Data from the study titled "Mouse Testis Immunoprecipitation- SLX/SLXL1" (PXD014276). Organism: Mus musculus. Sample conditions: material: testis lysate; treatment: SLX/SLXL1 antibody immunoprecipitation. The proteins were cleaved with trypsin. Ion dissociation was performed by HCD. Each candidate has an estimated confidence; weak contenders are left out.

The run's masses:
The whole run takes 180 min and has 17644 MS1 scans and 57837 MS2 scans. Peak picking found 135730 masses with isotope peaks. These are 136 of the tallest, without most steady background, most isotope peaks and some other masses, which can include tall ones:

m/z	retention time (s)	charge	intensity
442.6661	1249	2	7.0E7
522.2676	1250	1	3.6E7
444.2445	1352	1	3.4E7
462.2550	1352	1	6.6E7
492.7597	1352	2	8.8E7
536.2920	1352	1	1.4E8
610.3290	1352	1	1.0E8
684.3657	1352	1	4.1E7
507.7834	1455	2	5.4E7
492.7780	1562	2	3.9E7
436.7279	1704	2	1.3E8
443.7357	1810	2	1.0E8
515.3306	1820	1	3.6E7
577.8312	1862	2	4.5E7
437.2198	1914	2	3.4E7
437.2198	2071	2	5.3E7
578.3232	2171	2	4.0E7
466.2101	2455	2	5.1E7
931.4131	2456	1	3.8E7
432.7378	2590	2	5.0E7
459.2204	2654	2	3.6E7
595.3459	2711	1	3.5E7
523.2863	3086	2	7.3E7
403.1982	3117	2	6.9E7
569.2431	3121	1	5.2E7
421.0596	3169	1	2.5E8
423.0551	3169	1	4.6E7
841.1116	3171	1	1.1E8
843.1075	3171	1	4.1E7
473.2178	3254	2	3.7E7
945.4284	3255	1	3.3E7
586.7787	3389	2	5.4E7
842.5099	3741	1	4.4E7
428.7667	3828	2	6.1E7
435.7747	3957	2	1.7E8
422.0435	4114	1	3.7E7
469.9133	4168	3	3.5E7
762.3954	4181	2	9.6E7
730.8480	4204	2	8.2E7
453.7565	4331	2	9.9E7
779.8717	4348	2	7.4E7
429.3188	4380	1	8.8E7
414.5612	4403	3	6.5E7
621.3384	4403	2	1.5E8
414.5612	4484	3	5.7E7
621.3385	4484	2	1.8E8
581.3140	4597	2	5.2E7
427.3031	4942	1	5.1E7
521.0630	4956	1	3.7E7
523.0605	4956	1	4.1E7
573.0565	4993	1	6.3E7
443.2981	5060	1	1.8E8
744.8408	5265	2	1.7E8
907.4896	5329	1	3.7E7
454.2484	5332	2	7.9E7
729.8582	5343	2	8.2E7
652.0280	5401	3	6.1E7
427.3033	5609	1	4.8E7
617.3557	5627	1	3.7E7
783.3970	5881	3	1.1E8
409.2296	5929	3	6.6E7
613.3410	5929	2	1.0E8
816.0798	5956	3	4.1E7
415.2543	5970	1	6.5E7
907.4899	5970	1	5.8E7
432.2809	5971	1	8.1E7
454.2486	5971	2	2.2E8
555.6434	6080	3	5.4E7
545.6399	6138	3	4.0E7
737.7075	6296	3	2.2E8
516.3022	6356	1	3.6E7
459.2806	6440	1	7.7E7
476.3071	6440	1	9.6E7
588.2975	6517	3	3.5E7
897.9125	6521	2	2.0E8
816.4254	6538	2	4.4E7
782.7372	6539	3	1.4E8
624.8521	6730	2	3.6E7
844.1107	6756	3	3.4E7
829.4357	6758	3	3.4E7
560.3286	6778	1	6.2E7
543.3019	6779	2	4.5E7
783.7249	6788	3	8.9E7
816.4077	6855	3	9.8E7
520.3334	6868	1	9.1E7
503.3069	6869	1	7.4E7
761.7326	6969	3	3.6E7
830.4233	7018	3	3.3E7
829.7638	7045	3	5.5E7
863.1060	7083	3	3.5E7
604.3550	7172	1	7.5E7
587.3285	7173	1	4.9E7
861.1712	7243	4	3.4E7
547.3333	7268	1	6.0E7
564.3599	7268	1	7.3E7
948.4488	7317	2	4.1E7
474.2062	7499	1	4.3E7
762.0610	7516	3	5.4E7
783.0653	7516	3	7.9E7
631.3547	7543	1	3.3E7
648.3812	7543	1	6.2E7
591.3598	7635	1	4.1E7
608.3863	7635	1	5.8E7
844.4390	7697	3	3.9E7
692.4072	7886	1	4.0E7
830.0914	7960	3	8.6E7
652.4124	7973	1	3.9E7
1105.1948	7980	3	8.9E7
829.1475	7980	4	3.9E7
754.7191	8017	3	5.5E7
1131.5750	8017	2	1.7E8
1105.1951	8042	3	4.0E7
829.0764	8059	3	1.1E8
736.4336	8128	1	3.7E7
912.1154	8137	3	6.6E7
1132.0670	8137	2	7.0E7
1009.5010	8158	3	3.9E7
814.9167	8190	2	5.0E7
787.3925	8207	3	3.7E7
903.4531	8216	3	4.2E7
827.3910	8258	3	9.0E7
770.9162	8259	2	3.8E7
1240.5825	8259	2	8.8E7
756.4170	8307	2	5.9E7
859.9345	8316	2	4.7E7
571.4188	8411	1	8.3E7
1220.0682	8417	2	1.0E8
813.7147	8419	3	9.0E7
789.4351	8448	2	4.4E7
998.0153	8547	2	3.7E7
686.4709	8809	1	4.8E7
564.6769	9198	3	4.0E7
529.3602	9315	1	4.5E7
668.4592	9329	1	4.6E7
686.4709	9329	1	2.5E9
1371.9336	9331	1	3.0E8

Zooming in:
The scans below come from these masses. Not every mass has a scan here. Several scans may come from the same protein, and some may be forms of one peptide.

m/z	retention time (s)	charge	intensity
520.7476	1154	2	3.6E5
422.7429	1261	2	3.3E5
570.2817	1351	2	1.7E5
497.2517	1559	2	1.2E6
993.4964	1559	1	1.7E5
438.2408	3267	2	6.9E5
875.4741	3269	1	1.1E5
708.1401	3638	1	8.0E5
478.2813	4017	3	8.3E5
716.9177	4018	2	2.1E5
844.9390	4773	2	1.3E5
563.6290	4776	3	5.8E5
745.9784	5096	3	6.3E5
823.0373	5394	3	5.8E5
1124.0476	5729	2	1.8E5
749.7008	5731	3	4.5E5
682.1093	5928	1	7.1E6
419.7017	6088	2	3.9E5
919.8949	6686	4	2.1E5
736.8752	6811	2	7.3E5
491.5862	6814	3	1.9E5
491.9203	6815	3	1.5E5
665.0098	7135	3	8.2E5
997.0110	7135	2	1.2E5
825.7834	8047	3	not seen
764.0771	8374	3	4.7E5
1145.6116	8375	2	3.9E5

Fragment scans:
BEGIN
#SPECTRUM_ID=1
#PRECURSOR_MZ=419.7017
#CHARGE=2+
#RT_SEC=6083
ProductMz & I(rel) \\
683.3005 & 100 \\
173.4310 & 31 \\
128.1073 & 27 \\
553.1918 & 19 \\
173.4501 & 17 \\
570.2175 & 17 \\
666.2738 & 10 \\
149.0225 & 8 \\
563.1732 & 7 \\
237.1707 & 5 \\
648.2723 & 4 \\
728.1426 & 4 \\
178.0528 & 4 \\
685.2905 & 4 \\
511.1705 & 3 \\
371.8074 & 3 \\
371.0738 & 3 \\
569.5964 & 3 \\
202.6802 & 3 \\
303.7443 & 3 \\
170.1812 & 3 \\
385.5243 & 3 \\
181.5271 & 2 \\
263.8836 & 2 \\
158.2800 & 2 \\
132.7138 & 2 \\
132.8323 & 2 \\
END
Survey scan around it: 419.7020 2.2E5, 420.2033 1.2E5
Matches: no peptide assigned

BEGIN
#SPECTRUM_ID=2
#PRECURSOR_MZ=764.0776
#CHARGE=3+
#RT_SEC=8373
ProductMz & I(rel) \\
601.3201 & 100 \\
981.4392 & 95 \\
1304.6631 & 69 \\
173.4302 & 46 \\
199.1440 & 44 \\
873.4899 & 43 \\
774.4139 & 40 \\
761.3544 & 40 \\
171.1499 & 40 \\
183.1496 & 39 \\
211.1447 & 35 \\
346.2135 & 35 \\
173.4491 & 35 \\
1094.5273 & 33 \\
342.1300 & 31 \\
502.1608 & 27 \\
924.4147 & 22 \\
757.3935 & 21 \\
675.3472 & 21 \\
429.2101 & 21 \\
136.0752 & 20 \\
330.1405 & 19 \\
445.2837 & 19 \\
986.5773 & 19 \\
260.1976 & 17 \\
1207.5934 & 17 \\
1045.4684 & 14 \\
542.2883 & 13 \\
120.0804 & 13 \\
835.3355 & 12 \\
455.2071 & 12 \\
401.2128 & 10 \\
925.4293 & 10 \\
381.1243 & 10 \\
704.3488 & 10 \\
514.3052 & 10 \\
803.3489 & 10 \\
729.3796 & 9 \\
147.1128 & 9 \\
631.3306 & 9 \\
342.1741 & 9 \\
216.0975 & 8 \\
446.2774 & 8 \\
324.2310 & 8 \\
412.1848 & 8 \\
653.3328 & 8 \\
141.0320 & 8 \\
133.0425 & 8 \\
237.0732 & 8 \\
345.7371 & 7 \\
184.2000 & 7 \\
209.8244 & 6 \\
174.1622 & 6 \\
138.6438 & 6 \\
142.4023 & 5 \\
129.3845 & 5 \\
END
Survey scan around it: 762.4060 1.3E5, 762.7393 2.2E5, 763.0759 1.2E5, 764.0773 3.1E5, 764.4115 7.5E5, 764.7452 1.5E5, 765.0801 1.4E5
Matches:
1) VVFVSQNVLPLLGYC(cam)PEDIK: 0.99
Source protein: PAS domain containing repressor 1 (Pasd1, J9JI72)
Peaks accounted for: 120.0804 = imm. F, 133.0425 = imm. C(cam), 136.0752 = imm. Y, 147.1128 = y1, 171.1499 = a2, 183.1496 = internal-LP-CO, 199.1440 = b2, 211.1447 = internal-LP, 216.0975 = internal-SQ, 260.1976 = y2, 324.2310 = internal-LPL, 330.1405 = internal-SQN, 342.1300 = internal-PED, 346.2135 = b3, 381.1243 = internal-GYC(cam), 429.2101 = internal-VSQN, 445.2837 = b4, 502.1608 = internal-C(cam)PED, 514.3052 = b5-H2O, 601.3201 = y5, 704.3488 = internal-PLLGYC(cam), 757.3935 = b7-NH3, 761.3544 = y6, 774.4139 = b7, 873.4899 = b8, 924.4147 = y7, 981.4392 = y8, 986.5773 = b9, 1094.5273 = y9, 1207.5934 = y10, 1304.6631 = y11

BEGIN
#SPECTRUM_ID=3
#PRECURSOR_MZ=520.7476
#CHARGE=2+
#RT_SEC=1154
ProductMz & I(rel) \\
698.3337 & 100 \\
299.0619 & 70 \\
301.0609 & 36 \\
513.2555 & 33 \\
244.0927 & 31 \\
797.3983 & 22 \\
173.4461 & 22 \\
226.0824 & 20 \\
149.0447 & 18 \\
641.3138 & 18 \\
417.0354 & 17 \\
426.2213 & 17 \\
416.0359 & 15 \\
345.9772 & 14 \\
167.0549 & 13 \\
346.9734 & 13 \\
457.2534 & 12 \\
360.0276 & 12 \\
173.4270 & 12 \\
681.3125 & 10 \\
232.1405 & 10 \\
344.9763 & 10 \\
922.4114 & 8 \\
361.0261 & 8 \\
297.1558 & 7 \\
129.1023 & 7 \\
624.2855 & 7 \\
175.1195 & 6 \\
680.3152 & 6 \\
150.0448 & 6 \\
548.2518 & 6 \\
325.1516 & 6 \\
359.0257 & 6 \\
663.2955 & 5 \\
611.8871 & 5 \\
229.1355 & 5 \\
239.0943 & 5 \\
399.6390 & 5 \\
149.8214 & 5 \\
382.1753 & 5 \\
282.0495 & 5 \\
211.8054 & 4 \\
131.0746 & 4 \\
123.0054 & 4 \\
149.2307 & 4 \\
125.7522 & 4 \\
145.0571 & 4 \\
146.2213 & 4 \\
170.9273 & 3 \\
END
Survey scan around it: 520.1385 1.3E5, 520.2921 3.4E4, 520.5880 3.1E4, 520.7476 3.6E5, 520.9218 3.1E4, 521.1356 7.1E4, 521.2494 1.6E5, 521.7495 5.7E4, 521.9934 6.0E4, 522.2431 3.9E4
Matches:
1) ENVGQSGHGR: 0.99
Source protein: PAS domain containing repressor 1 (Pasd1, J9JI72)
Peaks accounted for: 175.1195 = y1, 226.0824 = b2-H2O, 232.1405 = y2, 244.0927 = b2, 325.1516 = b3-H2O, 382.1753 = b4-H2O, 426.2213 = y4, 513.2555 = y5, 624.2855 = y6-NH3, 641.3138 = y6, 680.3152 = y7-H2O, 681.3125 = y7-NH3, 698.3337 = y7, 797.3983 = y8

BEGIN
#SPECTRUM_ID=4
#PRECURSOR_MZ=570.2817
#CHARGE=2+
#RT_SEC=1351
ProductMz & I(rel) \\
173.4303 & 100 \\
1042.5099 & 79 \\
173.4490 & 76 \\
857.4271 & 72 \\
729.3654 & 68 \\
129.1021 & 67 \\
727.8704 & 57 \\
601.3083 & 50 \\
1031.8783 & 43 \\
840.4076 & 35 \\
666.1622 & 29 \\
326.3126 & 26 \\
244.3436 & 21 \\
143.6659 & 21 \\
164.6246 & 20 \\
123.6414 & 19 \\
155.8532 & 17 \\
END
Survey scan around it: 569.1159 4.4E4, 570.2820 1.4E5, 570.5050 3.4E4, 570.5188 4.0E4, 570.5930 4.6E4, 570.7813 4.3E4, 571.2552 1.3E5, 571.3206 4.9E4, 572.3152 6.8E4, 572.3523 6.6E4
Matches:
1) PGQQQSGQGPR: 0.90
Source protein: PAS domain containing repressor 1 (Pasd1, J9JI72)
Peaks accounted for: 601.3083 = y6, 729.3654 = y7, 840.4076 = y8-NH3, 857.4271 = y8, 1042.5099 = y10

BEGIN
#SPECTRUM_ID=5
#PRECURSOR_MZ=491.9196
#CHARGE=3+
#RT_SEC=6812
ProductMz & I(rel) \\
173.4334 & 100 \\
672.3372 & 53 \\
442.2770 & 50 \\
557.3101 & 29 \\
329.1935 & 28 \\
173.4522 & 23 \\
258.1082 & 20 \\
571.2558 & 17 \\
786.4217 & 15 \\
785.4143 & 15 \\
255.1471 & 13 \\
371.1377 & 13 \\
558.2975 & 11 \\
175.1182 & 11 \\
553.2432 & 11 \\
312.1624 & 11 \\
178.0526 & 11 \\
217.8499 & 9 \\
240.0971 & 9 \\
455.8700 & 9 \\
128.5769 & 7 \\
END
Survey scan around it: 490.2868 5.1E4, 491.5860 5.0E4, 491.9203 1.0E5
Matches:
1) EQMVTVIDDLGPR with an M+1 precursor: 0.99
Source protein: PAS domain containing repressor 1 (Pasd1, J9JI72)
Peaks accounted for: 175.1182 = y1, 240.0971 = b2-H2O, 255.1471 = y2-NH3, 258.1082 = b2, 312.1624 = y3-NH3, 329.1935 = y3, 371.1377 = b3-H2O, 442.2770 = y4, 557.3101 = y5, 571.2558 = b5-H2O, 672.3372 = y6, 785.4143 = y7, 786.4217 = y7 iso1

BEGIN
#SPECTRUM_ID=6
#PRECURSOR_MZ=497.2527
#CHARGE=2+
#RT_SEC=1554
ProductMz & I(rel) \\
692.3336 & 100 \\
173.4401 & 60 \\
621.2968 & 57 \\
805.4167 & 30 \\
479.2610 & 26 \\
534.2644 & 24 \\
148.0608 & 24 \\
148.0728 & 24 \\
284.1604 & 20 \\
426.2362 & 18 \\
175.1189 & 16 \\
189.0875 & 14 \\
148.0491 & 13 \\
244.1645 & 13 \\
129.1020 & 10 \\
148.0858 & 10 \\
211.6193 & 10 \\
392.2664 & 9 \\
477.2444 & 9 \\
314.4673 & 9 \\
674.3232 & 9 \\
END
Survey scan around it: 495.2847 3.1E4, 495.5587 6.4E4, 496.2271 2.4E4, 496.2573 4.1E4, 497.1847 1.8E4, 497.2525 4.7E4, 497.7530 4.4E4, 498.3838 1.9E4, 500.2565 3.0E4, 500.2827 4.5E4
Matches:
1) STIASGSSQR: 0.99
Source protein: PAS domain containing repressor 1 (Pasd1, J9JI72)
Peaks accounted for: 175.1189 = y1, 189.0875 = b2, 284.1604 = b3-H2O, 477.2444 = y4, 534.2644 = y5, 621.2968 = y6, 674.3232 = y7-H2O, 692.3336 = y7, 805.4167 = y8

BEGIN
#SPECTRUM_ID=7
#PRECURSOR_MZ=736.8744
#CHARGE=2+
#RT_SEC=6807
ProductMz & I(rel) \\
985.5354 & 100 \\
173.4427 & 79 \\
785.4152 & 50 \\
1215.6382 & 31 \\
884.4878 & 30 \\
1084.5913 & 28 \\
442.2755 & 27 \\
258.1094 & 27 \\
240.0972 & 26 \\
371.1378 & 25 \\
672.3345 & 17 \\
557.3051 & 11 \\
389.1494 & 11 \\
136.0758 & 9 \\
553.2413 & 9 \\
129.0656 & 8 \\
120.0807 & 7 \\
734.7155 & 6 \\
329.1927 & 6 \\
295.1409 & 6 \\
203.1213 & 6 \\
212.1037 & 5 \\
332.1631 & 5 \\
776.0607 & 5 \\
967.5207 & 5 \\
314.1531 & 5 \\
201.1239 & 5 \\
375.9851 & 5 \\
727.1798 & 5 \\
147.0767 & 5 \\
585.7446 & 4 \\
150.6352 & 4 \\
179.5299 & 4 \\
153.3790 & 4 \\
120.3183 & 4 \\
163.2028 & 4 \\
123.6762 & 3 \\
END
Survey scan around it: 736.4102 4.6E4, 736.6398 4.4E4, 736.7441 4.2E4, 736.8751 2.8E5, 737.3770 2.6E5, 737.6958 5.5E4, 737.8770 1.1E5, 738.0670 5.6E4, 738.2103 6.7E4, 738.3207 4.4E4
Matches:
1) EQMVTVIDDLGPR: 0.99
Source protein: PAS domain containing repressor 1 (Pasd1, J9JI72)
Peaks accounted for: 201.1239 = internal-VT, 240.0972 = b2-H2O, 258.1094 = b2, 314.1531 = internal-MVT-H2O, 329.1927 = y3, 332.1631 = internal-MVT, 371.1378 = b3-H2O, 389.1494 = b3, 442.2755 = y4, 557.3051 = y5, 672.3345 = y6, 785.4152 = y7, 884.4878 = y8, 967.5207 = y9-H2O, 985.5354 = y9, 1084.5913 = y10, 1215.6382 = y11

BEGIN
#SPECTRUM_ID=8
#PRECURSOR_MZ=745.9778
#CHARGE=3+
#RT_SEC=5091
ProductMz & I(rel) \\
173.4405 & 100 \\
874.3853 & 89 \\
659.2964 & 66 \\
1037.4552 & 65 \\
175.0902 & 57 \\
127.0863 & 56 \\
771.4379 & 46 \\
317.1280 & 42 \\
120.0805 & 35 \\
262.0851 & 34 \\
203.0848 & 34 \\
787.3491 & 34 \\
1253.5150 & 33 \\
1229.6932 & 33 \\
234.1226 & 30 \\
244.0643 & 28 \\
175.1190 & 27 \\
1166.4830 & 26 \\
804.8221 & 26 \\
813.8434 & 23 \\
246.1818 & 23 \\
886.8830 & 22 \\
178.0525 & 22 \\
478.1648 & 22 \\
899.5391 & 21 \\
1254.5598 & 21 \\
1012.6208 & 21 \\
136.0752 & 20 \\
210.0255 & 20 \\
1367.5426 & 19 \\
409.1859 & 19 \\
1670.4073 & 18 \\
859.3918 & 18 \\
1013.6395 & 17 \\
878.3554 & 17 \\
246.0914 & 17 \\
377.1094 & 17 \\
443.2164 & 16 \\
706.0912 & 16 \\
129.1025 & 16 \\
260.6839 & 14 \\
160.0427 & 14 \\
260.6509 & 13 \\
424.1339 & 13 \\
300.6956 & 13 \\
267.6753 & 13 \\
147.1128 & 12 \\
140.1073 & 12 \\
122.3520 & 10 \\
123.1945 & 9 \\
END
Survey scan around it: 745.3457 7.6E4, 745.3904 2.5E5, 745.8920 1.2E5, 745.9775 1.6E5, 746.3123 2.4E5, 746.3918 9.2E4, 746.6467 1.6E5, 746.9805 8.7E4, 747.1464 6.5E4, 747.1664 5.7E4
Matches:
1) AMNFFGNSNSEYSQSEMHR: 0.99
Source protein: PAS domain containing repressor 1 (Pasd1, J9JI72)
Peaks accounted for: 120.0805 = imm. F, 136.0752 = imm. Y, 175.0902 = a2, 175.1190 = y1, 203.0848 = b2, 246.0914 = internal-MN, 317.1280 = b3, 409.1859 = internal-NFF, 443.2164 = y3, 659.2964 = y5, 787.3491 = y6, 804.8221 = y14-NH3++, 874.3853 = y7, 878.3554 = y15-NH3++, 886.8830 = y15++, 1037.4552 = y8, 1166.4830 = y9, 1253.5150 = y10, 1367.5426 = y11

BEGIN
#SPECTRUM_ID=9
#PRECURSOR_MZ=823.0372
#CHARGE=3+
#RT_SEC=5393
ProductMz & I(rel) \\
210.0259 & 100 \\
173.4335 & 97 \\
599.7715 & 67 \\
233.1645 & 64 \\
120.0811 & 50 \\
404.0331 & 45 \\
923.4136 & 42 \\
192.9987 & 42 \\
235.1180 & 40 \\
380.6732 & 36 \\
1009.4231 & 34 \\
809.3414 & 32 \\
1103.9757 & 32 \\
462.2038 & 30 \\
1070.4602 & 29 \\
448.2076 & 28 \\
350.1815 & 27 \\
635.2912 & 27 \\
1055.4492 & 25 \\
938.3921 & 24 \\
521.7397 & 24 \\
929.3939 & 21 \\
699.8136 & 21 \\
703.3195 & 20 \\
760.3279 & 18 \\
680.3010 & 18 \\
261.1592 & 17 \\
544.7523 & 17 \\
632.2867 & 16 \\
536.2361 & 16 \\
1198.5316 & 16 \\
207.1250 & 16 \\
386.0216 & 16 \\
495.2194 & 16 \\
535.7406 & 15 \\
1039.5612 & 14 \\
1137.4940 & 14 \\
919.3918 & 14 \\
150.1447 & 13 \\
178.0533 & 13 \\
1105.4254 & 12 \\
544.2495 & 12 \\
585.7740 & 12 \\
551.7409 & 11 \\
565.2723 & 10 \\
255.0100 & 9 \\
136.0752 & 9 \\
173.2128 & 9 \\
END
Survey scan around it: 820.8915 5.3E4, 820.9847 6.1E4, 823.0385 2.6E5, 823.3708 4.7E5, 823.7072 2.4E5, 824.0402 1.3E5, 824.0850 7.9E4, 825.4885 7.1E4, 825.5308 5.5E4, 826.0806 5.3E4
Matches:
1) FLPPGQDHAGYFQAEEDTNPHP: 0.90
Source protein: PAS domain containing repressor 1 (Pasd1, J9JI72)
Peaks accounted for: 120.0811 = imm. F, 136.0752 = imm. Y, 233.1645 = a2, 235.1180 = y2-H2O, 261.1592 = b2, 350.1815 = y3, 495.2194 = internal-PPGQD, 565.2723 = y5, 680.3010 = y6, 809.3414 = y7, 938.3921 = y8, 1009.4231 = y9, 1055.4492 = y19++, 1103.9757 = y20++, 1137.4940 = y10

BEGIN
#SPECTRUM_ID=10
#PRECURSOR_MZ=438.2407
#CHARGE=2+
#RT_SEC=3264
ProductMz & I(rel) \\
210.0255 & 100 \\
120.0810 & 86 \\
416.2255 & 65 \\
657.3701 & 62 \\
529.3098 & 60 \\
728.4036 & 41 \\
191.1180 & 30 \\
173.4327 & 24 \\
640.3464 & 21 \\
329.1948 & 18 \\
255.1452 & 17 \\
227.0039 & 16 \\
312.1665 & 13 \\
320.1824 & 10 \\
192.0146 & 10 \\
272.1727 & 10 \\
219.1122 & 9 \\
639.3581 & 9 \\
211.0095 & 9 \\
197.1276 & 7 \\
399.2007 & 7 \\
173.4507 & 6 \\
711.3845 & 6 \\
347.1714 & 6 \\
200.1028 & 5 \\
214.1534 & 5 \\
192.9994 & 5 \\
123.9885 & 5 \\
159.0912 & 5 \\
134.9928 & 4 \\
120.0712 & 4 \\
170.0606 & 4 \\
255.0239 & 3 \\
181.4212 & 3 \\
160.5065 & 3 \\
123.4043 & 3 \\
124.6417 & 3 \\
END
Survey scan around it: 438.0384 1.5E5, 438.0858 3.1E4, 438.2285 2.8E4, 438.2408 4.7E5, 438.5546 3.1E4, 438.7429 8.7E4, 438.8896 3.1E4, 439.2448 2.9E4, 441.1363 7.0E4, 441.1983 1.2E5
Matches:
1) FAQLSGPR: 0.99
Source protein: PAS domain containing repressor 1 (Pasd1, J9JI72)
Peaks accounted for: 120.0810 = imm. F, 191.1180 = a2, 200.1028 = y4-NH3++, 219.1122 = b2, 255.1452 = y2-NH3, 272.1727 = y2, 312.1665 = y3-NH3, 320.1824 = y6-H2O++, 329.1948 = y3, 347.1714 = b3, 399.2007 = y4-NH3, 416.2255 = y4, 529.3098 = y5, 639.3581 = y6-H2O, 640.3464 = y6-NH3, 657.3701 = y6, 711.3845 = y7-NH3, 728.4036 = y7

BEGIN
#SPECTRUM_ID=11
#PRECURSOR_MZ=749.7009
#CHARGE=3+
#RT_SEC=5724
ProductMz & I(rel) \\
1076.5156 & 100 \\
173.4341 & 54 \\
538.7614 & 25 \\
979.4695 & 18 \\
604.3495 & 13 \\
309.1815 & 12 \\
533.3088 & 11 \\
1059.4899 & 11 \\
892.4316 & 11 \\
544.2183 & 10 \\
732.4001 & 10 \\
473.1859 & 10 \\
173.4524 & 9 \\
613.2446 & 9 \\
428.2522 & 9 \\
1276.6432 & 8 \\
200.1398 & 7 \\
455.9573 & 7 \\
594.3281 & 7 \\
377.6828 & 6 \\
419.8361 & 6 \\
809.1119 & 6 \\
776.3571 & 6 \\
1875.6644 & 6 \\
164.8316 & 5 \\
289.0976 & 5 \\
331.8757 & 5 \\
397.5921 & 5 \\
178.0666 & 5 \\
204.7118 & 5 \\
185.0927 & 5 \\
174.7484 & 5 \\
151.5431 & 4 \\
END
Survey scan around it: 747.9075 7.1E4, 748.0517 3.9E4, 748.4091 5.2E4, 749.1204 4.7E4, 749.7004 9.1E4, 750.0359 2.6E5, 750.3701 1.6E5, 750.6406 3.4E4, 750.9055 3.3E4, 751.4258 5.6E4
Matches:
1) QVSLPSC(cam)QASLPSC(cam)QASALSR: 0.90
Source protein: PAS domain containing repressor 1 (Pasd1, J9JI72)
Peaks accounted for: 185.0927 = internal-PS, 200.1398 = a2, 289.0976 = internal-C(cam)Q, 428.2522 = b4, 473.1859 = internal-PSC(cam)Q, 533.3088 = y5, 538.7614 = y10++, 544.2183 = internal-PSC(cam)QA, 594.3281 = b6-H2O, 604.3495 = y6, 732.4001 = y7, 892.4316 = y8, 979.4695 = y9, 1059.4899 = y10-NH3, 1076.5156 = y10, 1276.6432 = y12

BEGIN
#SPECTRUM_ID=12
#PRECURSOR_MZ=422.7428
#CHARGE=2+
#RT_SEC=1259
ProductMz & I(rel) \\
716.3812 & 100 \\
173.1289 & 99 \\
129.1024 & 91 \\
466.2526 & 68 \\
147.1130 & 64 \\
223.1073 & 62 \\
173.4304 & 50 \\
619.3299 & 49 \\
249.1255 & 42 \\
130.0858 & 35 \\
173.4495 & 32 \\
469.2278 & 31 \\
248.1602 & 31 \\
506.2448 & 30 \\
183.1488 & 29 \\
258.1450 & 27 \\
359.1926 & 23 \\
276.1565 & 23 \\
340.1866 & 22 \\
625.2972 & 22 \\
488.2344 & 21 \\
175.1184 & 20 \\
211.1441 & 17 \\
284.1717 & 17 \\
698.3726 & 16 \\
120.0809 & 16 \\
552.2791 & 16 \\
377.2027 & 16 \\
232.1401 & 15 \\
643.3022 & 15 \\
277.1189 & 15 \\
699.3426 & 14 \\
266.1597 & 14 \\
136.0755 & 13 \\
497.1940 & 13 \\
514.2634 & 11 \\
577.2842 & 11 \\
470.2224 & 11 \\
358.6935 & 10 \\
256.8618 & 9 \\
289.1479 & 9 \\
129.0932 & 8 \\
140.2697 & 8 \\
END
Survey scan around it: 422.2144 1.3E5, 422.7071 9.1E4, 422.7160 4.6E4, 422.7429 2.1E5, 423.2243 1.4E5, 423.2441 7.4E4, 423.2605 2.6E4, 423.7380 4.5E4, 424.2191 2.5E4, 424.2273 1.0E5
Matches:
1) KPLEETK: 0.99
Source protein: PAS domain containing repressor 1 (Pasd1, J9JI72)
Peaks accounted for: 129.1024 = y1-H2O, 130.0858 = y1-NH3, 147.1130 = y1, 248.1602 = y2, 340.1866 = internal-PLE, 358.6935 = y6++, 359.1926 = y3-H2O, 377.2027 = y3, 469.2278 = internal-PLEE, 488.2344 = y4-H2O, 506.2448 = y4, 619.3299 = y5, 698.3726 = b6, 716.3812 = y6

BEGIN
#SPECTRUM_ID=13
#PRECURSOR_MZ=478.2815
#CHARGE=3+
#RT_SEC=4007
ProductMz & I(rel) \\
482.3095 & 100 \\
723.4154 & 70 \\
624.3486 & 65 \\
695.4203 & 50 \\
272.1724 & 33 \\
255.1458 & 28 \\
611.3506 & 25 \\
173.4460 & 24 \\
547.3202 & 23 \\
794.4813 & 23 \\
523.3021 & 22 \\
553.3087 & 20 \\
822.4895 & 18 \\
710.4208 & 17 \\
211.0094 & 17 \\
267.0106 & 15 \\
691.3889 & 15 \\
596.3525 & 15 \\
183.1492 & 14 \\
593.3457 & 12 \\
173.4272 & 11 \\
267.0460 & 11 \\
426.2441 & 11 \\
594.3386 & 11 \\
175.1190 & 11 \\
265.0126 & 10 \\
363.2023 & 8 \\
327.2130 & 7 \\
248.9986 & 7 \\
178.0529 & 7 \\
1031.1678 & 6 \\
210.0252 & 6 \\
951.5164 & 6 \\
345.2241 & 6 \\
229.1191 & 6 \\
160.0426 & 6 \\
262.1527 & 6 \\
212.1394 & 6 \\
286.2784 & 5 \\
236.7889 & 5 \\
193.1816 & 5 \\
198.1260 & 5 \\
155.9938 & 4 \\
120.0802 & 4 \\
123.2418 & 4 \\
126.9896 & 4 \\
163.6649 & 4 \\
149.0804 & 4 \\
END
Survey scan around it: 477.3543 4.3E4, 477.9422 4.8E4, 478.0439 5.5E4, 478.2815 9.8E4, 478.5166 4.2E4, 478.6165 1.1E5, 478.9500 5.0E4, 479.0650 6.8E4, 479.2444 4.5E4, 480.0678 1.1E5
Matches:
1) AVRPEAVVEPIPR: 0.99
Source protein: PAS domain containing repressor 1 (Pasd1, J9JI72)
Peaks accounted for: 175.1190 = y1, 229.1191 = internal-VE, 255.1458 = y2-NH3, 272.1724 = y2, 327.2130 = b3, 482.3095 = y4, 553.3087 = b5, 593.3457 = y5-H2O, 596.3525 = a6, 611.3506 = y5, 624.3486 = b6, 695.4203 = a7, 710.4208 = y6, 723.4154 = b7, 822.4895 = b8, 951.5164 = b9

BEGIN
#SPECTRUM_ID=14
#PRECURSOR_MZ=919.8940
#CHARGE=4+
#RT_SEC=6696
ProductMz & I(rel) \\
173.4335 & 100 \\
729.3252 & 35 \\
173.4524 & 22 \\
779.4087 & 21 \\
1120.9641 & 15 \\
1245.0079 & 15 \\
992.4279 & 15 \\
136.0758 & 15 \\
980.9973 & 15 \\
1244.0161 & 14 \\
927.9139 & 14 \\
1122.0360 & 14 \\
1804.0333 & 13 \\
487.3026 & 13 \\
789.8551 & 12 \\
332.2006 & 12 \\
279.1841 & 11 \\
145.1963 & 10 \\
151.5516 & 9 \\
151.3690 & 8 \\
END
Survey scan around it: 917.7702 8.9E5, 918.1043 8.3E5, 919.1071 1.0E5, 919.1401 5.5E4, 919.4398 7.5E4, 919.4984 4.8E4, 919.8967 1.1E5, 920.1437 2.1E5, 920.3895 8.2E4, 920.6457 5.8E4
Matches:
1) SFHDELPSYIDMEEEDREQEQC(cam)EYELAQR with an M+1 precursor: 0.60
2) none of these: 0.40
Source protein: PAS domain containing repressor 1 (Pasd1, J9JI72), if the peptide is right
Peaks accounted for: 136.0758 = imm. Y, 487.3026 = y4, 729.3252 = b6, 779.4087 = y6, 1244.0161 = y19++

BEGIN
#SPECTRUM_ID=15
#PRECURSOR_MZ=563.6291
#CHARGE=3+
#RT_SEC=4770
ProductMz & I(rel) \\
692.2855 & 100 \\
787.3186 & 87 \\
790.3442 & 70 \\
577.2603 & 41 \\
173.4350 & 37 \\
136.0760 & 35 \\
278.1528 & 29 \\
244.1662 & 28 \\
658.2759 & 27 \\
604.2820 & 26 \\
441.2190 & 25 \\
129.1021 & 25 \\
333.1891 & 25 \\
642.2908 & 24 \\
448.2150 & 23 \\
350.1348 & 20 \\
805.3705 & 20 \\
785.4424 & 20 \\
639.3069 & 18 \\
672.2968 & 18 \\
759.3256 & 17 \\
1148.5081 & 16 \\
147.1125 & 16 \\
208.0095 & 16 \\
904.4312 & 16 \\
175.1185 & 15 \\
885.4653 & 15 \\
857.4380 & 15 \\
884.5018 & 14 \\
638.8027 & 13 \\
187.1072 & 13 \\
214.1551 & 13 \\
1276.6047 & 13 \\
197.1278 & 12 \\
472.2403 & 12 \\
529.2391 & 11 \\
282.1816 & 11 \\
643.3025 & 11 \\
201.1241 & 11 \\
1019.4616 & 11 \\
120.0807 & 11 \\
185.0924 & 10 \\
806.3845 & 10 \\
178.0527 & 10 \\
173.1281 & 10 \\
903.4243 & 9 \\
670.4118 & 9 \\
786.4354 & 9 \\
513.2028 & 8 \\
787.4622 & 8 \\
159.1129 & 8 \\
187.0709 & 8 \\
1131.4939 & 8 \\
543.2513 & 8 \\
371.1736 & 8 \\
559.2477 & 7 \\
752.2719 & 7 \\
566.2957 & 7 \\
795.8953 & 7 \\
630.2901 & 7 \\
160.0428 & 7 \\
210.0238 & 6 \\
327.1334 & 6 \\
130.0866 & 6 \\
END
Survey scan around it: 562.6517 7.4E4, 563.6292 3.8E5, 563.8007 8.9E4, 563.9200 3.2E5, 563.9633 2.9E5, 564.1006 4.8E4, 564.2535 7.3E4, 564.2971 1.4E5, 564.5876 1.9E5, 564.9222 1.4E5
Matches:
1) VSIIKEDVIDEDSAR: 0.99
Source protein: PAS domain containing repressor 1 (Pasd1, J9JI72)
Peaks accounted for: 159.1129 = a2, 175.1185 = y1, 187.1072 = b2, 282.1816 = b3-H2O, 333.1891 = y3, 448.2150 = y4, 472.2403 = internal-KEDV, 559.2477 = y5-H2O, 577.2603 = y5, 630.2901 = y11-NH3++, 638.8027 = y11++, 639.3069 = y11++ iso1, 670.4118 = b6, 692.2855 = y6, 785.4424 = b7, 805.3705 = y7, 884.5018 = b8, 904.4312 = y8, 1019.4616 = y9, 1131.4939 = y10-NH3, 1148.5081 = y10, 1276.6047 = y11
Further peaks fit a co-eluting peptide: DQREEELGEYYMK/3 at m/z 563.92, with 147.1125 = y1, 278.1528 = y2, 441.2190 = y3, 529.2391 = b4, 604.2820 = y4, 658.2759 = b5, 787.3186 = b6, 790.3442 = y6, 903.4243 = y7

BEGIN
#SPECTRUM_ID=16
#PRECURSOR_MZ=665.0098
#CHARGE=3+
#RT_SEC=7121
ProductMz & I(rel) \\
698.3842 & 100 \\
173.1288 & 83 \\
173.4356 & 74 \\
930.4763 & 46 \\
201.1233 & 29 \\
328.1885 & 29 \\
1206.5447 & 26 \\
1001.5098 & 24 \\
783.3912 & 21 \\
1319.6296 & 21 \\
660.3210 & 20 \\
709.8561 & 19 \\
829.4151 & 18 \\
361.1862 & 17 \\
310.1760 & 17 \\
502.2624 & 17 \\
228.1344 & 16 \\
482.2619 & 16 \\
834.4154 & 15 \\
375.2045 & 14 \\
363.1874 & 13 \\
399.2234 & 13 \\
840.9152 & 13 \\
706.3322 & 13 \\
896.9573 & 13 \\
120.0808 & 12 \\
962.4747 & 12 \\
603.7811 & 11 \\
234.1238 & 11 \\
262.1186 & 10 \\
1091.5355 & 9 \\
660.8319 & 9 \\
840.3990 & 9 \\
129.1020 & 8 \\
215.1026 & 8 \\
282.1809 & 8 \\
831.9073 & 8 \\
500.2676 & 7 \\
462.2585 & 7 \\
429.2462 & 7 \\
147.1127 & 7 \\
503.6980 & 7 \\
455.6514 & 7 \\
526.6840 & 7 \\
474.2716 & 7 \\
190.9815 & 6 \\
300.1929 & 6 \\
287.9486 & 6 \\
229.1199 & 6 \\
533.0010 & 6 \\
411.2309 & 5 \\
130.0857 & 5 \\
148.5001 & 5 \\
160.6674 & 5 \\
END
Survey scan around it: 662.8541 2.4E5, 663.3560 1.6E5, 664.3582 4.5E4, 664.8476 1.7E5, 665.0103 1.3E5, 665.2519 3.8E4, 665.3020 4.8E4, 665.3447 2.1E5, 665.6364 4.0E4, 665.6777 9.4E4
Matches:
1) SLLNFVLDEQKDEVSEK: 0.99
Source protein: PAS domain containing repressor 1 (Pasd1, J9JI72)
Peaks accounted for: 120.0808 = imm. F, 129.1020 = y1-H2O, 130.0857 = y1-NH3, 147.1127 = y1, 173.1288 = a2, 201.1233 = b2, 328.1885 = internal-VLD, 361.1862 = internal-NFV, 363.1874 = y3, 375.2045 = internal-LNF, 411.2309 = b4-NH3, 462.2585 = y4, 474.2716 = internal-LNFV, 603.7811 = y10++, 660.3210 = y11++, 706.3322 = y6, 709.8561 = y12++, 783.3912 = y13++, 831.9073 = y14-NH3++, 834.4154 = y7, 840.3990 = y14++, 896.9573 = y15++, 962.4747 = y8, 1091.5355 = y9, 1206.5447 = y10, 1319.6296 = y11

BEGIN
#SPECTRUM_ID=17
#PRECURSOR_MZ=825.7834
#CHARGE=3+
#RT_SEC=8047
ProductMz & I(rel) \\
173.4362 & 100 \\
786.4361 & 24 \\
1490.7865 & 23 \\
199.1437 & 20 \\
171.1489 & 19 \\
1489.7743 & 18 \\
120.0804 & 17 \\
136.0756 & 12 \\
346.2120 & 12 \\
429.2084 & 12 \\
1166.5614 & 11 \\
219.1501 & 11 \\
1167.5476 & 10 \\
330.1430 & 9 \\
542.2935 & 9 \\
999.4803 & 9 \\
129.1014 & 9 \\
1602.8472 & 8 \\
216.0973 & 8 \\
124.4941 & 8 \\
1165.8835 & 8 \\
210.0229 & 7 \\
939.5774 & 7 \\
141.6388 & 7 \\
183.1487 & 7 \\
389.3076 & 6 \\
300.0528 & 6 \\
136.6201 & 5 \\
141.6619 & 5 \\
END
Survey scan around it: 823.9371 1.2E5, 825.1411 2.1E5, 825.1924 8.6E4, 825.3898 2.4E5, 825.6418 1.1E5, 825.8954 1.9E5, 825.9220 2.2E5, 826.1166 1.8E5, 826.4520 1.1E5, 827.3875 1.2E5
Relative to scan 2, the neutral mass is about 185.12 Da heavier. The peaks in common include that scan's b2 and b3. Shifted by that mass: scan 2's y5 to 786.4361 (y7 here), y8 to 1166.5614 (y10 here), y11 to 1489.7743 (y13 here).
Matches:
1) VVFVSQNVLPLLGYC(cam)PEDIKGK: 0.90
Source protein: PAS domain containing repressor 1 (Pasd1, J9JI72)
Peaks accounted for: 120.0804 = imm. F, 129.1014 = y1-H2O, 136.0756 = imm. Y, 171.1489 = a2, 199.1437 = b2, 330.1430 = internal-SQN, 346.2120 = b3, 429.2084 = internal-VSQN, 786.4361 = y7, 1166.5614 = y10, 1489.7743 = y13, 1490.7865 = y13 iso1, 1602.8472 = y14

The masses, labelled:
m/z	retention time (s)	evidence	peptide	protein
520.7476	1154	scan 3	ENVGQSGHGR	Pasd1
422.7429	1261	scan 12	KPLEETK	Pasd1
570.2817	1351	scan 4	PGQQQSGQGPR	Pasd1
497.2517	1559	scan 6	STIASGSSQR	Pasd1
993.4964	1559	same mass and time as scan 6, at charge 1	STIASGSSQR	Pasd1
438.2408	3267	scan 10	FAQLSGPR	Pasd1
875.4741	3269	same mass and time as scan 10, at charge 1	FAQLSGPR	Pasd1
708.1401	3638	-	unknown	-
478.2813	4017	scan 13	AVRPEAVVEPIPR	Pasd1
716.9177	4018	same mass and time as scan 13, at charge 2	AVRPEAVVEPIPR	Pasd1
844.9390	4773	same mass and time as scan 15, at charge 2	VSIIKEDVIDEDSAR	Pasd1
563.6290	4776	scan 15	VSIIKEDVIDEDSAR	Pasd1
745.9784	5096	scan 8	AMNFFGNSNSEYSQSEMHR	Pasd1
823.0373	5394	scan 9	FLPPGQDHAGYFQAEEDTNPHP	Pasd1
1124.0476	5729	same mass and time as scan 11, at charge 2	QVSLPSC(cam)QASLPSC(cam)QASALSR	Pasd1
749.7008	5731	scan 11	QVSLPSC(cam)QASLPSC(cam)QASALSR	Pasd1
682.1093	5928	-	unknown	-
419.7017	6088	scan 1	unknown	-
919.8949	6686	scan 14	SFHDELPSYIDMEEEDREQEQC(cam)EYELAQR with an M+1 precursor (uncertain)	Pasd1, if the peptide is right
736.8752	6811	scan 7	EQMVTVIDDLGPR	Pasd1
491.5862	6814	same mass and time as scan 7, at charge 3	EQMVTVIDDLGPR	Pasd1
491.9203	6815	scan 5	EQMVTVIDDLGPR with an M+1 precursor	Pasd1
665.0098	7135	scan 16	SLLNFVLDEQKDEVSEK	Pasd1
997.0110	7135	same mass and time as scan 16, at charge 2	SLLNFVLDEQKDEVSEK	Pasd1
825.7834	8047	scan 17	VVFVSQNVLPLLGYC(cam)PEDIKGK	Pasd1
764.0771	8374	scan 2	VVFVSQNVLPLLGYC(cam)PEDIK	Pasd1
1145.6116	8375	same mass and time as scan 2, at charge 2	VVFVSQNVLPLLGYC(cam)PEDIK	Pasd1

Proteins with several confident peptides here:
- Scans 2, 3, 4, 5, 6, 7, 8, 9, 10, 11, 12, 13, 15, 16 and 17: 14 peptides of PAS domain containing repressor 1 (Pasd1, J9JI72). These scans cover residues 57-66, 110-148, 172-181, 405-426, 480-492, 506-513, 566-576, 582-613, 669-689 and 737-758 of its 758 residues. Scan 14 may belong here too.